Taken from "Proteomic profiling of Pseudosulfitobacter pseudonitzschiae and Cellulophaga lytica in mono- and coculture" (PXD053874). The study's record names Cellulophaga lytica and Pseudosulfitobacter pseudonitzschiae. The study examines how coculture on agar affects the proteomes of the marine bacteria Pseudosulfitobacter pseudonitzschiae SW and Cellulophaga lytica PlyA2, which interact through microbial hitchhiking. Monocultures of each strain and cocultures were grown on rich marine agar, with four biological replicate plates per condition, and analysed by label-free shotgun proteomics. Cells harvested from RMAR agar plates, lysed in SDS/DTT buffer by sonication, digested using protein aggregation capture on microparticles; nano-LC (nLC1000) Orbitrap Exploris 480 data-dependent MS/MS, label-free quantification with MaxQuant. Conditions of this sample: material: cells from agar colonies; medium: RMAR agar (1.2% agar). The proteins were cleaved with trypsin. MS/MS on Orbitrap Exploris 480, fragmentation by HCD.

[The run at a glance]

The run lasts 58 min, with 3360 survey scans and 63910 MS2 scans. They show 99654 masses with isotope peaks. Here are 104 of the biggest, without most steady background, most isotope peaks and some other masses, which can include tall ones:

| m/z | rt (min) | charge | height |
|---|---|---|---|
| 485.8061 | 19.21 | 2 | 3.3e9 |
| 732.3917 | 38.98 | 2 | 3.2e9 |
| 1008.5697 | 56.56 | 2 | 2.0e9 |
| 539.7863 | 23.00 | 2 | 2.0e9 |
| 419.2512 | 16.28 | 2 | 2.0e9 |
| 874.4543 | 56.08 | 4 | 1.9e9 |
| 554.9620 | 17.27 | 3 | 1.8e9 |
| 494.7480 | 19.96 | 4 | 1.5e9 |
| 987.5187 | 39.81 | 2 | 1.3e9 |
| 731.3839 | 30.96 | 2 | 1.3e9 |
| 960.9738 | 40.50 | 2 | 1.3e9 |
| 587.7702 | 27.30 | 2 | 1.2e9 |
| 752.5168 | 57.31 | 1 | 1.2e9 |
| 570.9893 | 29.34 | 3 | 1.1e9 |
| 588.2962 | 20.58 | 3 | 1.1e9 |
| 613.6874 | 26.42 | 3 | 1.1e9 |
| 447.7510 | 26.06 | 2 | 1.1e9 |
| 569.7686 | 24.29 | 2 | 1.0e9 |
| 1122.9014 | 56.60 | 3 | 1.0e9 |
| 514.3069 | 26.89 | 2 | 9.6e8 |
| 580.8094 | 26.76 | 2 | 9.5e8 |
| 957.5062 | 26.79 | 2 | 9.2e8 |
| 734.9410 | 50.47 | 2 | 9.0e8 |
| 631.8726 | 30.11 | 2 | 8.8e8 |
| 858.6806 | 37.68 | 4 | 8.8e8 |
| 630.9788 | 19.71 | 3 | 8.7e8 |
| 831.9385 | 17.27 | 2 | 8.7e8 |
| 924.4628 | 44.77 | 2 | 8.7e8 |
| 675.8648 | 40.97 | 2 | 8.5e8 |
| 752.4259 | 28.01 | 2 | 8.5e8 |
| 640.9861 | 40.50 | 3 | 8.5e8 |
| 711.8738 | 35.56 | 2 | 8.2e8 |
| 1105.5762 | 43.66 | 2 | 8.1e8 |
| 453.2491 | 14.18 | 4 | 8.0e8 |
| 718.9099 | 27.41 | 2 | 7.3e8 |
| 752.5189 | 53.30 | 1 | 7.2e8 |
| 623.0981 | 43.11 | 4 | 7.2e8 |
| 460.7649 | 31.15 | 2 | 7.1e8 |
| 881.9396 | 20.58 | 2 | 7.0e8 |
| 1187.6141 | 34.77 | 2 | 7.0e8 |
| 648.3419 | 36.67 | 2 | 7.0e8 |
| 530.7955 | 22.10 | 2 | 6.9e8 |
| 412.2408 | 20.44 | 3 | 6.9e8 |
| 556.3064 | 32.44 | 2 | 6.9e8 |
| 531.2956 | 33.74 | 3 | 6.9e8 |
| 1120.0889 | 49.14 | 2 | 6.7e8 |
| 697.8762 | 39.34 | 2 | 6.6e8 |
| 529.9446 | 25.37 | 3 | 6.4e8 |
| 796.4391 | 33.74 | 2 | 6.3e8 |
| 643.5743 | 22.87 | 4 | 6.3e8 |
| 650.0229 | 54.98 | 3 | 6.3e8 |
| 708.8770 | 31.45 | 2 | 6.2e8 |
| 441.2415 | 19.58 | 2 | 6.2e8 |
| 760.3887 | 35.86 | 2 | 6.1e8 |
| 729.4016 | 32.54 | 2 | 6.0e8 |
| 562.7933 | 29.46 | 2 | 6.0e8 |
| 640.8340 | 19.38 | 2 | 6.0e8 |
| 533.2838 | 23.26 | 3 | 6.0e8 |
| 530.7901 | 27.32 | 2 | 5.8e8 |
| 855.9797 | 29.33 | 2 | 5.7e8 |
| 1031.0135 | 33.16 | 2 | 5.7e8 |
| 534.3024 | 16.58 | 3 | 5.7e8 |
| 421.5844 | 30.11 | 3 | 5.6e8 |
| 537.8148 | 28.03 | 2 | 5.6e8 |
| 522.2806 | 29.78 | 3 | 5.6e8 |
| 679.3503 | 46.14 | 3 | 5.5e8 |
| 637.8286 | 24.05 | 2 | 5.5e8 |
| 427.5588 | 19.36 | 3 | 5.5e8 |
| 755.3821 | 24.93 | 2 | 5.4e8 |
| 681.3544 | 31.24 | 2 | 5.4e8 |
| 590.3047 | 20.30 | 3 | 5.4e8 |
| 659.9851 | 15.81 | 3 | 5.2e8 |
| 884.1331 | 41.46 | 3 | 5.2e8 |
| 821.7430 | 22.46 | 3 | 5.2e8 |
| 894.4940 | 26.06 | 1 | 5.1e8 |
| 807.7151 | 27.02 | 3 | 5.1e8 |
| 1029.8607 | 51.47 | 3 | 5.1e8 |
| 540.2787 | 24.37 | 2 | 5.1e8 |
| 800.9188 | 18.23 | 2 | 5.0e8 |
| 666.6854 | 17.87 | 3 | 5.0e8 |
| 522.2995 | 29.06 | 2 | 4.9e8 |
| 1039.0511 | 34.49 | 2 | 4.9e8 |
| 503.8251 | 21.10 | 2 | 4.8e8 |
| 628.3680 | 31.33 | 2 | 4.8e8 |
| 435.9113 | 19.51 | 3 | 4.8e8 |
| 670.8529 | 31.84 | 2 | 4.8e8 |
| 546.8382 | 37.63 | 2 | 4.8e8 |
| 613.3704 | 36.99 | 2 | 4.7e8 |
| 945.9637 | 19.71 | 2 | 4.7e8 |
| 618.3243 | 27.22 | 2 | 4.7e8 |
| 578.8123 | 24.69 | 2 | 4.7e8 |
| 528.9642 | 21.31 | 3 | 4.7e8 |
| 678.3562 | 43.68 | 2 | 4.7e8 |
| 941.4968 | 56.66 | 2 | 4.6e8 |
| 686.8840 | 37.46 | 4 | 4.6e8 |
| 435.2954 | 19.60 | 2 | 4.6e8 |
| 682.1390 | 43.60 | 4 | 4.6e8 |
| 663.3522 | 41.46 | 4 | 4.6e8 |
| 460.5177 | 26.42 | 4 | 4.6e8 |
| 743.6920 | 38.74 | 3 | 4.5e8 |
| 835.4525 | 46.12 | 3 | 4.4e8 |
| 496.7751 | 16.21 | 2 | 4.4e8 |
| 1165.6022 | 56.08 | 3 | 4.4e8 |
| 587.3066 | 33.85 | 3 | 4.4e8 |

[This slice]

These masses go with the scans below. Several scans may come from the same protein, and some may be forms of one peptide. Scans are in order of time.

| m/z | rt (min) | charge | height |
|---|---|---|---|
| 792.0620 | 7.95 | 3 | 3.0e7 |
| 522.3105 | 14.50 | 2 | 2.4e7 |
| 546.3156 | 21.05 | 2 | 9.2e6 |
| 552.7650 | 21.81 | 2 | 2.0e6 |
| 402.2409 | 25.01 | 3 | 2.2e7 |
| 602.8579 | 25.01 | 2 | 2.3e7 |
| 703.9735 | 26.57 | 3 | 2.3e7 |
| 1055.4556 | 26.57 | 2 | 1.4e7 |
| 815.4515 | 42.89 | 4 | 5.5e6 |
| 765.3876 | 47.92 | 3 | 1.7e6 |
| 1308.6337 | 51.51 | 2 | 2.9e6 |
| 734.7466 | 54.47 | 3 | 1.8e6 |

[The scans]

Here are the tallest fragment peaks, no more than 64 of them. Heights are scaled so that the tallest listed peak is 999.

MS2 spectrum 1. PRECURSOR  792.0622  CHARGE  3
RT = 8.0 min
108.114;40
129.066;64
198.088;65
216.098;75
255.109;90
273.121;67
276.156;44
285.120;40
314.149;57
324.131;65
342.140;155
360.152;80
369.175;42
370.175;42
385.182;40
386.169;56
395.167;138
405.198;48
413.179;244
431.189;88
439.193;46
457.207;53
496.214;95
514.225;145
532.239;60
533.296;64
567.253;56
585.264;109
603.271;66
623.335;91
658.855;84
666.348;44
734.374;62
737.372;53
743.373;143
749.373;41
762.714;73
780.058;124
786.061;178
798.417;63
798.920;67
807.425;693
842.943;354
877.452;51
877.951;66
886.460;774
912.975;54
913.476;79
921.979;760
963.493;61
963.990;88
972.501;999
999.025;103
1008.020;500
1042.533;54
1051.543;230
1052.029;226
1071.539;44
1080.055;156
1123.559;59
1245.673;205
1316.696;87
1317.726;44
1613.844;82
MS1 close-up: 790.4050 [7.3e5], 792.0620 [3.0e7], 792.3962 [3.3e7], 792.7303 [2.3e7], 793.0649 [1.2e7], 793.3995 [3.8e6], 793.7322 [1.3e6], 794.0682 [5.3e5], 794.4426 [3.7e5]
Interpreted peaks: none made
Call: unknown

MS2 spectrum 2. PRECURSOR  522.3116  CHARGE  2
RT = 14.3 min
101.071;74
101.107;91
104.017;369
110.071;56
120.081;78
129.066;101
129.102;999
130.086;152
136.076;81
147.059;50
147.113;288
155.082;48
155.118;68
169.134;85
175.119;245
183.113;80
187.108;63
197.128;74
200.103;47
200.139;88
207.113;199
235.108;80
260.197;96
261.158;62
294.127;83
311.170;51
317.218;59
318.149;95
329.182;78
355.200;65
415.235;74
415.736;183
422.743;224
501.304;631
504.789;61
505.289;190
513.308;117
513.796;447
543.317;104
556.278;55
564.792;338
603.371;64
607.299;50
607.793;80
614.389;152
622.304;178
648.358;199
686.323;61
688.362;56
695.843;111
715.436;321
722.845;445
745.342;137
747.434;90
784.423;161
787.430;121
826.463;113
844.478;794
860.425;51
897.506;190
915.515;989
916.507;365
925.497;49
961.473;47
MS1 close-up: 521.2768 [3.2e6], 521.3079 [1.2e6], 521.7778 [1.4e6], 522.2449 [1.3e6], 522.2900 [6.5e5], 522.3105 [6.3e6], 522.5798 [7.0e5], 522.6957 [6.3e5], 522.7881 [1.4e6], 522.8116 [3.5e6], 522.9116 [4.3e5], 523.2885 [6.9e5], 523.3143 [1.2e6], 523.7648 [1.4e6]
Interpreted peaks: [(147.11, "y1"), (260.20, "y2"), (317.22, "y3"), (501.30, "y5"), (614.39, "y6"), (715.44, "y7"), (844.48, "y8"), (422.74, "y8++"), (915.52, "y9"), (200.14, "b2"), (329.18, "b3"), (543.32, "b5"), (784.42, "b8"), (897.51, "b9"), (129.10, "y1-H2O"), (130.09, "y1-NH3"), (826.46, "y8-H2O"), (183.11, "b2-NH3"), (311.17, "b3-H2O"), (355.20, "b7-H2O++"), (101.11, "a1"), (513.31, "parent-H2O++"), (513.80, "parent-NH3++")]
Call: KAETLPSGLK (0.99)

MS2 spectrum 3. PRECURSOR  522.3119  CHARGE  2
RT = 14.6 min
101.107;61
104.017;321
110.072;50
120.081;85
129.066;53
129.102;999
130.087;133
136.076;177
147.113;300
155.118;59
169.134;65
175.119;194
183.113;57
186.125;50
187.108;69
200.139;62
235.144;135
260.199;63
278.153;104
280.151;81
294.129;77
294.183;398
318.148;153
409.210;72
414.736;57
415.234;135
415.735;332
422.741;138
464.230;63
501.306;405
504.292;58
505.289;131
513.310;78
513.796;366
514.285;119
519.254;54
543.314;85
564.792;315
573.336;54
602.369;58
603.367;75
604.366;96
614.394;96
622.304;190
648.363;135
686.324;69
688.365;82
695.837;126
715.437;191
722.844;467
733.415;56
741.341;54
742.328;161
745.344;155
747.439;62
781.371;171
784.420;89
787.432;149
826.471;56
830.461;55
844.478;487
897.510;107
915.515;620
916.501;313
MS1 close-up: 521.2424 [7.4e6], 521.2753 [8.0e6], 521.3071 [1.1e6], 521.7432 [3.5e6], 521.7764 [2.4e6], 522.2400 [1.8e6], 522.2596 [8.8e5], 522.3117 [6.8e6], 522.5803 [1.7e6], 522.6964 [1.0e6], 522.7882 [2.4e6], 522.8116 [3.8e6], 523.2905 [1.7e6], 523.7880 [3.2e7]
Same precursor as scan 2 and at about the same time. Recurring here: that scan's y1, y2, y5, y6, y7, y8, y8++ and y9.
Interpreted peaks: [(147.11, "y1"), (260.20, "y2"), (501.31, "y5"), (614.39, "y6"), (715.44, "y7"), (844.48, "y8"), (422.74, "y8++"), (915.52, "y9"), (200.14, "b2"), (543.31, "b5"), (784.42, "b8"), (897.51, "b9"), (129.10, "y1-H2O"), (130.09, "y1-NH3"), (826.47, "y8-H2O"), (183.11, "b2-NH3"), (101.11, "a1"), (513.80, "parent-NH3++")]
Call: KAETLPSGLK (0.99)

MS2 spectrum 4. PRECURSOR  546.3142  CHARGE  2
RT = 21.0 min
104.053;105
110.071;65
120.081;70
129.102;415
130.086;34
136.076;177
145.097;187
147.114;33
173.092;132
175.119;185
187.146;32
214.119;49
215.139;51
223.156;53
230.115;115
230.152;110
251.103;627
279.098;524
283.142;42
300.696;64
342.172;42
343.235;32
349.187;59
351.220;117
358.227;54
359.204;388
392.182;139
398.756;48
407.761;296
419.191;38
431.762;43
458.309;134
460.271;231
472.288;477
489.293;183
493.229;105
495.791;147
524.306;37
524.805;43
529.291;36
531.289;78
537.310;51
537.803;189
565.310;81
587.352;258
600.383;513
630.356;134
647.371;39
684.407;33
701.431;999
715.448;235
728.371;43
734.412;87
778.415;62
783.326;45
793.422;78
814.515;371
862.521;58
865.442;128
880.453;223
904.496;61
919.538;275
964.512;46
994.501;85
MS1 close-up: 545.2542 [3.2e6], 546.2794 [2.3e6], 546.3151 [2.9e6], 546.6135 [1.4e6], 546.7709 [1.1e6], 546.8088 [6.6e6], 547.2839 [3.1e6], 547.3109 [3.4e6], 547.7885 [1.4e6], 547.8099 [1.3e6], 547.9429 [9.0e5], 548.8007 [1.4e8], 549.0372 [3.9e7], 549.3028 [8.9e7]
Interpreted peaks: [(175.12, "y1"), (458.31, "y4"), (587.35, "y5"), (715.45, "y6"), (358.23, "y6++"), (862.52, "y7"), (431.76, "y7++"), (919.54, "y8"), (460.27, "y8++"), (495.79, "y9++"), (173.09, "b2"), (230.12, "b3"), (145.10, "a2"), (537.31, "parent-H2O++"), (537.80, "parent-NH3++"), (120.08, "imm F")]
Call: TAGFKEGLLR (0.99)

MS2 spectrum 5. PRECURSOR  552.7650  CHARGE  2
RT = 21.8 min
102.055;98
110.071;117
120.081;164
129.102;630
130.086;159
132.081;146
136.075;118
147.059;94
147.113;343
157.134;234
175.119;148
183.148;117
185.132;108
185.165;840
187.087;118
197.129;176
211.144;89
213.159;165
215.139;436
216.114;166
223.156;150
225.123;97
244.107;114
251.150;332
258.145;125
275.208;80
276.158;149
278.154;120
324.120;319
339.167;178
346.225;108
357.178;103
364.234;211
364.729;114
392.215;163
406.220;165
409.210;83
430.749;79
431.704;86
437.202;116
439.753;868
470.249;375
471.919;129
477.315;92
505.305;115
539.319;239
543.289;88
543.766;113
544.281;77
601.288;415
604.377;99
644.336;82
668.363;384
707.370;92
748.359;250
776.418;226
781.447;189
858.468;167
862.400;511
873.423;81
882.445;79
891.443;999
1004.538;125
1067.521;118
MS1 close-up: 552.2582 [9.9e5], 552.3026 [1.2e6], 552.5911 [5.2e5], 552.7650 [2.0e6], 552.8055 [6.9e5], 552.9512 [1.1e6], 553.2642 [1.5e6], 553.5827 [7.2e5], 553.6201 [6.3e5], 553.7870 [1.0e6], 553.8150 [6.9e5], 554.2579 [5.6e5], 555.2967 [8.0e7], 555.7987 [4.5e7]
Interpreted peaks: [(175.12, "y1"), (470.25, "y4"), (601.29, "y5"), (748.36, "y6"), (862.40, "y7"), (431.70, "y7++"), (357.18, "b3"), (225.12, "b2-H2O"), (339.17, "b3-H2O"), (102.06, "a1"), (215.14, "a2"), (543.77, "parent-H2O++"), (110.07, "imm H"), (120.08, "imm F")]
Call: EINFMGTHR (0.90)

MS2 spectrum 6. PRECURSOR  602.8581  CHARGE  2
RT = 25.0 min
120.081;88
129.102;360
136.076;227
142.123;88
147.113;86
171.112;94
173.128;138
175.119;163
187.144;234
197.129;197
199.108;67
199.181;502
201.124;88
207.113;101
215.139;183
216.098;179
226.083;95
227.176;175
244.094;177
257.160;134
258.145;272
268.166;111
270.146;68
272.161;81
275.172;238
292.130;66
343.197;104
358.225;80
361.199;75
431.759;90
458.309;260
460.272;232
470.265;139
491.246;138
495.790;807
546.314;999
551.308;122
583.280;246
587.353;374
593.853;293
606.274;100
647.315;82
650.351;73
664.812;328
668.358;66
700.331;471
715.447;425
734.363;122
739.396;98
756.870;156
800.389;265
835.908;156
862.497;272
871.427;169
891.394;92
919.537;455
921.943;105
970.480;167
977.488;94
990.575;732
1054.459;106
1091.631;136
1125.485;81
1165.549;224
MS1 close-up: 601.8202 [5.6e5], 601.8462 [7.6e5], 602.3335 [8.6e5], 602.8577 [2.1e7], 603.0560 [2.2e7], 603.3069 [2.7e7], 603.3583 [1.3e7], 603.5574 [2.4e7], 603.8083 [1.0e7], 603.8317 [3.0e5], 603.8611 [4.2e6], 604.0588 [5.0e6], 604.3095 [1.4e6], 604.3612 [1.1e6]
Against scan 4, the neutral mass is about 113.09 Da heavier. Recurring here: scan 4's y4, y5, y6, y6++, y7++, y8, y8++ and y9++. Moved by the same mass: scan 4's b3 to 343.20 (b4 here).
Interpreted peaks: [(175.12, "y1"), (458.31, "y4"), (587.35, "y5"), (715.45, "y6"), (358.23, "y6++"), (431.76, "y7++"), (919.54, "y8"), (460.27, "y8++"), (990.58, "y9"), (495.79, "y9++"), (1091.63, "y10"), (546.31, "y10++"), (215.14, "b2"), (343.20, "b4"), (197.13, "b2-H2O"), (268.17, "b3-H2O"), (187.14, "a2"), (593.85, "parent-H2O++"), (171.11, "int(GL)"), (258.15, "int(KE)"), (120.08, "imm F")]
Call: LTAGFKEGLLR (0.99)
Probably mixed in: IINEPTAASLAYGMDKKDTDQK (4+), giving y1 147.11, b2 227.18, y2 275.17, b4 470.27, y4 491.25, y5 606.27, b6 668.36, b7 739.40, y8 977.49, y10 1165.55

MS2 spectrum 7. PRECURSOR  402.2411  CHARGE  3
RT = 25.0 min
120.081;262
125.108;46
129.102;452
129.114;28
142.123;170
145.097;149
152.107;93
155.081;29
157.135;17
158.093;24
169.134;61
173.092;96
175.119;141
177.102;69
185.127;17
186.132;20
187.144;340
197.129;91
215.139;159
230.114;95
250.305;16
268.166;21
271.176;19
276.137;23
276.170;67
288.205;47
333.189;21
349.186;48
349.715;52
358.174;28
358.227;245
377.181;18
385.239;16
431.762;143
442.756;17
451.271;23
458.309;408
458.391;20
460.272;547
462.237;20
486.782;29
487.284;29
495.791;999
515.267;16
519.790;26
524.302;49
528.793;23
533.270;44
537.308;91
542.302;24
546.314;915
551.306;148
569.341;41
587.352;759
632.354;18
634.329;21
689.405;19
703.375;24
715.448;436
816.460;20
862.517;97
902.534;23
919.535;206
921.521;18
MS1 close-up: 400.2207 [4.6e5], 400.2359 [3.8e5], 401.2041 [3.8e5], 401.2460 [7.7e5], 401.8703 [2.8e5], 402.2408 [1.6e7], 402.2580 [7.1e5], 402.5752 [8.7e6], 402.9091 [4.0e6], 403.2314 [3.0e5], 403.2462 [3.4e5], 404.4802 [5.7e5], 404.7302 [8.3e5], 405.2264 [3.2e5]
Same neutral mass as scan 6, in a different charge state and at about the same time. Recurring here: that scan's y5, y6, y6++, y7++, y8, y8++, y9++ and y10++.
Interpreted peaks: [(175.12, "y1"), (288.21, "y2"), (458.31, "y4"), (587.35, "y5"), (715.45, "y6"), (358.23, "y6++"), (862.52, "y7"), (431.76, "y7++"), (919.54, "y8"), (460.27, "y8++"), (495.79, "y9++"), (546.31, "y10++"), (215.14, "b2"), (158.09, "y1-NH3"), (271.18, "y2-NH3"), (569.34, "y5-H2O"), (349.72, "y6-NH3++"), (451.27, "y8-H2O++"), (486.78, "y9-H2O++"), (537.31, "y10-H2O++"), (197.13, "b2-H2O"), (268.17, "b3-H2O"), (187.14, "a2"), (145.10, "int(TA-CO)"), (155.08, "int(TA-H2O)"), (173.09, "int(TA)"), (230.11, "int(TAG)"), (276.14, "int(AGF)"), (276.17, "int(FK)"), (377.18, "int(TAGF)"), (462.24, "int(GFKE)"), (120.08, "imm F"), (129.11, "imm R"), (487.28, "y9-H2O++ isotope")]
Call: LTAGFKEGLLR (0.99)

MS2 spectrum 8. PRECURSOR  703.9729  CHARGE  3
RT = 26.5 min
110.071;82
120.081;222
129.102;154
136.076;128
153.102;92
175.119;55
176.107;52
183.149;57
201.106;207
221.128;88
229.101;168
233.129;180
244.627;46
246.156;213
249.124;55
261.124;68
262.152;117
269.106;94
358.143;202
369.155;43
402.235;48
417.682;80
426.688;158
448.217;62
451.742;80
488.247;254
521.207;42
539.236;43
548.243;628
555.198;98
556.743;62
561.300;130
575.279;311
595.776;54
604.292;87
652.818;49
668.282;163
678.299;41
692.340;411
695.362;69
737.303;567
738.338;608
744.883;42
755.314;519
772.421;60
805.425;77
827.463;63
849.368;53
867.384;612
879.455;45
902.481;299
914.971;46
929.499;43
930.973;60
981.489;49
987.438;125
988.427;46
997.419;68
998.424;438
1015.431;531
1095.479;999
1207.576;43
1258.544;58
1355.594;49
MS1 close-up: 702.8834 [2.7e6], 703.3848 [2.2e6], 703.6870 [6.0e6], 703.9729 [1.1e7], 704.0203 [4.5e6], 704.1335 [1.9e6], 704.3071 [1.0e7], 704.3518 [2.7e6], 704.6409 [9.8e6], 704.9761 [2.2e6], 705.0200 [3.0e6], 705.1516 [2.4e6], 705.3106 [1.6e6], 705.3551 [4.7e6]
Interpreted peaks: [(175.12, "y1"), (262.15, "y2"), (488.25, "y4"), (244.63, "y4++"), (575.28, "y5"), (738.34, "y6"), (867.38, "y7"), (998.42, "y8"), (1095.48, "y9"), (548.24, "y9++"), (1258.54, "y10"), (1355.59, "y11"), (678.30, "y11++"), (269.11, "b2"), (555.20, "b5"), (668.28, "b6"), (755.31, "b7"), (426.69, "b8++"), (1015.43, "b9"), (556.74, "b10++"), (849.37, "y7-H2O"), (539.24, "y9-H2O++"), (737.30, "b7-H2O"), (369.16, "b7-H2O++"), (417.68, "b8-H2O++"), (997.42, "b9-H2O"), (987.44, "a9"), (201.11, "int(PM-CO)"), (229.10, "int(PM)"), (233.13, "int(PY-CO)"), (261.12, "int(PY)"), (358.14, "int(PME)"), (521.21, "int(YPME)"), (110.07, "imm H"), (136.08, "imm Y")]
Call: MHGNDLSPYPMEYSPESR (0.99)

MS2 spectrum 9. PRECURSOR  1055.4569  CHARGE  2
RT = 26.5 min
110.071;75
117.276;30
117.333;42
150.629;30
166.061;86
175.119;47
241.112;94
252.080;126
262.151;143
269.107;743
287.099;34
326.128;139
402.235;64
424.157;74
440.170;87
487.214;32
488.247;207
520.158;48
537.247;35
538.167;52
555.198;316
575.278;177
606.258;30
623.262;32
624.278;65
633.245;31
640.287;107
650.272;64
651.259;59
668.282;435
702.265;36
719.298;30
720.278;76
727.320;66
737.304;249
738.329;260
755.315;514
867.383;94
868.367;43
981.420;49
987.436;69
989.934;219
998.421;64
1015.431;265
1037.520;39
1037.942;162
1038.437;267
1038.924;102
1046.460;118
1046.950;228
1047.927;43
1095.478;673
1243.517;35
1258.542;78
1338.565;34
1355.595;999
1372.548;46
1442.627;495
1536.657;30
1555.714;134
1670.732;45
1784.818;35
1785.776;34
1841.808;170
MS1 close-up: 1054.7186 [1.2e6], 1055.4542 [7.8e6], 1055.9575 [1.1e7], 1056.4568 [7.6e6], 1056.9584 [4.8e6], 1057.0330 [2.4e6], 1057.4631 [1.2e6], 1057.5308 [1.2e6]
Same neutral mass as scan 8, at another charge and at about the same time. Shared peaks include that scan's y2, y4, y5, y7, y8, y9, y10 and y11.
Interpreted peaks: [(175.12, "y1"), (262.15, "y2"), (488.25, "y4"), (575.28, "y5"), (867.38, "y7"), (998.42, "y8"), (1095.48, "y9"), (1258.54, "y10"), (1355.60, "y11"), (1442.63, "y12"), (1555.71, "y13"), (1670.73, "y14"), (1841.81, "y16"), (989.93, "y17++"), (269.11, "b2"), (326.13, "b3"), (440.17, "b4"), (555.20, "b5"), (668.28, "b6"), (755.32, "b7"), (1015.43, "b9"), (1243.52, "b11"), (1338.57, "y11-NH3"), (981.42, "y17-NH3++"), (538.17, "b5-NH3"), (650.27, "b6-H2O"), (651.26, "b6-NH3"), (737.30, "b7-H2O"), (241.11, "a2"), (640.29, "a6"), (727.32, "a7"), (987.44, "a9"), (1046.95, "parent-NH3++"), (287.10, "int(GND)"), (424.16, "int(MEY)"), (110.07, "imm H")]
Call: MHGNDLSPYPMEYSPESR (0.99)

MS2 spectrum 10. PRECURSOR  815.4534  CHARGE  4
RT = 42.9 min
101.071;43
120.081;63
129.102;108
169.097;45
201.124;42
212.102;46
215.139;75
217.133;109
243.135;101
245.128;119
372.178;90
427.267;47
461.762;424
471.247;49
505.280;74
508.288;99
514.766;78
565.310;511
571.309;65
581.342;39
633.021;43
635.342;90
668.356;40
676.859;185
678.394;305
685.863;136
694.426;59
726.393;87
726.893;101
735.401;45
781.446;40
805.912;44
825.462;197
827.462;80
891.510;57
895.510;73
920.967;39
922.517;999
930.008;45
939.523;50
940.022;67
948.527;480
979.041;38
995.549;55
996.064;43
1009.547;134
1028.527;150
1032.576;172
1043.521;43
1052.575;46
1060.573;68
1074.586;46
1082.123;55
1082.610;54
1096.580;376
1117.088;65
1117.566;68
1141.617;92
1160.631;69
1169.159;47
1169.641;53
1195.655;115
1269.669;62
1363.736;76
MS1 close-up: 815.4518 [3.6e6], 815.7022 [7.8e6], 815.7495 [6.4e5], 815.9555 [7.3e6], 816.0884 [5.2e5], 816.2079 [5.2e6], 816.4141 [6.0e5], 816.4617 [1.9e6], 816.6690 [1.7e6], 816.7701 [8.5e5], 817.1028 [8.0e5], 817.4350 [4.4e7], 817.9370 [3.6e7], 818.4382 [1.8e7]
Interpreted peaks: none made
Call: unassigned

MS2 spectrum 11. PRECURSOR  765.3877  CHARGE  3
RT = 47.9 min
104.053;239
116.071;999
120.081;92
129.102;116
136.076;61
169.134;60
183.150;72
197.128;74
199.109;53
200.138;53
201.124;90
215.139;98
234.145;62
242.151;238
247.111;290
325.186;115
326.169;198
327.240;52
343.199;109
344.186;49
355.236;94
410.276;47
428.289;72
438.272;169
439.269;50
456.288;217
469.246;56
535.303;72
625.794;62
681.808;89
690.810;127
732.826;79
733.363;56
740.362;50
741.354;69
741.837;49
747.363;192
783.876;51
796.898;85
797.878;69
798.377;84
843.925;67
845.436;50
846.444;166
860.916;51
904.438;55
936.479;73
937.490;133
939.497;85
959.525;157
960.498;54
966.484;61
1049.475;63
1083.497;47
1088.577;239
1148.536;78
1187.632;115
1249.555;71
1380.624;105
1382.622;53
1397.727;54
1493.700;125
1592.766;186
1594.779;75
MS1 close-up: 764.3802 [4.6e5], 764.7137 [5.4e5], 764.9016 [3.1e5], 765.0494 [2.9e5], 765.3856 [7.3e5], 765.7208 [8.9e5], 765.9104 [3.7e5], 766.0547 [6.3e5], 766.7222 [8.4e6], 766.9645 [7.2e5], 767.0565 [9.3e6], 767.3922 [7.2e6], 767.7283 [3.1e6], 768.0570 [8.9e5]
Interpreted peaks: none made
Call: no reliable match

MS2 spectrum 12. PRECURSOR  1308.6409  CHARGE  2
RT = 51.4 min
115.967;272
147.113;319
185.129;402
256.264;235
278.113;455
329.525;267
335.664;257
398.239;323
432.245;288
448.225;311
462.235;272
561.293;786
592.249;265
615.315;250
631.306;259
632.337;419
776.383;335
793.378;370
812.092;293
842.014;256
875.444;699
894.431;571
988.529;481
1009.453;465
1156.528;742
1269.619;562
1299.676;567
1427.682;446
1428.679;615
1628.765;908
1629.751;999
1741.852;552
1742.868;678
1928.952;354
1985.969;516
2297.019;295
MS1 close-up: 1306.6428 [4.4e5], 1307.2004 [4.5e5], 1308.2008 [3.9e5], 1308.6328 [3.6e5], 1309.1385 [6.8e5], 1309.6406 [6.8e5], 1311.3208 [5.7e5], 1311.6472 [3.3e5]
Interpreted peaks: [(147.11, "y1"), (432.25, "y4"), (793.38, "y7"), (894.43, "y8"), (1009.45, "y9"), (1156.53, "y10"), (1269.62, "y11"), (1427.68, "y13"), (1628.77, "y15"), (1741.85, "y16"), (185.13, "b2"), (398.24, "b4"), (561.29, "b5"), (632.34, "b6"), (875.44, "b8"), (988.53, "b9"), (615.32, "b6-NH3"), (278.11, "int(NY)"), (1428.68, "y13 isotope"), (1742.87, "y16 isotope")]
Call: ALVNYAGWLSNGTLFDTTMEDVAK (0.99)

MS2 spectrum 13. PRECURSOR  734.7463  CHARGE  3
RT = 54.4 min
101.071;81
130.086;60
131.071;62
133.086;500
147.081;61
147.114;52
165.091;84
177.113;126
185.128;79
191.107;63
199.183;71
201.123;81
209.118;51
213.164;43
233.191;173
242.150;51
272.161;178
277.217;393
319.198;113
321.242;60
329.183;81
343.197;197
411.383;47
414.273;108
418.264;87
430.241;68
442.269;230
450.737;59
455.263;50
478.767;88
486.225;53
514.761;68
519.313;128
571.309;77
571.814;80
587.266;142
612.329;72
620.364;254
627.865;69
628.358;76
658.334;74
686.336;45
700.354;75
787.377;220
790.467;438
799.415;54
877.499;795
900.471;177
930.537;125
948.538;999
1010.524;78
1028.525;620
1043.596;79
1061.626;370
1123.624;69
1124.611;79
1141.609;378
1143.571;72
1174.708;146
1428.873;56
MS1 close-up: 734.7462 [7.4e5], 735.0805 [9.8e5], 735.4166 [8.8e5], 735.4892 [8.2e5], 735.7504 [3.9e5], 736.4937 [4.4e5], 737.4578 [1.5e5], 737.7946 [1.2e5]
Interpreted peaks: [(147.11, "y1"), (319.20, "y3"), (418.26, "y4"), (519.31, "y5"), (620.36, "y6"), (790.47, "y8"), (877.50, "y9"), (948.54, "y10"), (1061.63, "y11"), (1174.71, "y12"), (930.54, "y18++"), (272.16, "b3"), (343.20, "b4"), (442.27, "b5"), (658.33, "b7"), (787.38, "b8"), (900.47, "b9"), (1028.53, "b10"), (1141.61, "b11"), (130.09, "y1-NH3"), (201.12, "y4-NH3++"), (430.24, "y9-H2O++"), (1043.60, "y11-H2O"), (1010.52, "b10-H2O"), (414.27, "a5"), (185.13, "int(IA)"), (242.15, "int(LQ)"), (329.18, "int(IASG)"), (101.07, "imm Q")]
Call: TGIAVTDELQIIASGLTTVATK (0.99)

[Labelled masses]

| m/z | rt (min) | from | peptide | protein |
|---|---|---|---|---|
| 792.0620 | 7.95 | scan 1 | unlabelled | - |
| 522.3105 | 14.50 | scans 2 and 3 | KAETLPSGLK | peptidylprolyl isomerase (F0RH65) |
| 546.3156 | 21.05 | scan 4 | TAGFKEGLLR | peptidylprolyl isomerase (F0RH65) |
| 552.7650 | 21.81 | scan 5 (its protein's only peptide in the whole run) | EINFMGTHR | DUF1460 domain-containing protein (F0R9N7) (rests on one peptide) |
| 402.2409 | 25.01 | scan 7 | LTAGFKEGLLR | peptidylprolyl isomerase (F0RH65) |
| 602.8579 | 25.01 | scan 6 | LTAGFKEGLLR | peptidylprolyl isomerase (F0RH65) |
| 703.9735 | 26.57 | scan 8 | MHGNDLSPYPMEYSPESR | peptidylprolyl isomerase (F0RH65) |
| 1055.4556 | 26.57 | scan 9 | MHGNDLSPYPMEYSPESR | peptidylprolyl isomerase (F0RH65) |
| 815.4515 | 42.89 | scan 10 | unlabelled | - |
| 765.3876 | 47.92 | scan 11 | unlabelled | - |
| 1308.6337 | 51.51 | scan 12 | ALVNYAGWLSNGTLFDTTMEDVAK | peptidylprolyl isomerase (F0RH65) |
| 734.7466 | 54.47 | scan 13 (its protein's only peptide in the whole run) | TGIAVTDELQIIASGLTTVATK | Putative pre-16S rRNA nuclease (F0RFG9) (rests on one peptide) |

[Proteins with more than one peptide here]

- Scans 2, 3, 4, 6, 7, 8, 9 and 12: 5 peptides of peptidylprolyl isomerase (Celly_0268, F0RH65). These scans cover residues 261-270, 288-311 and 322-350 of its 391 residues.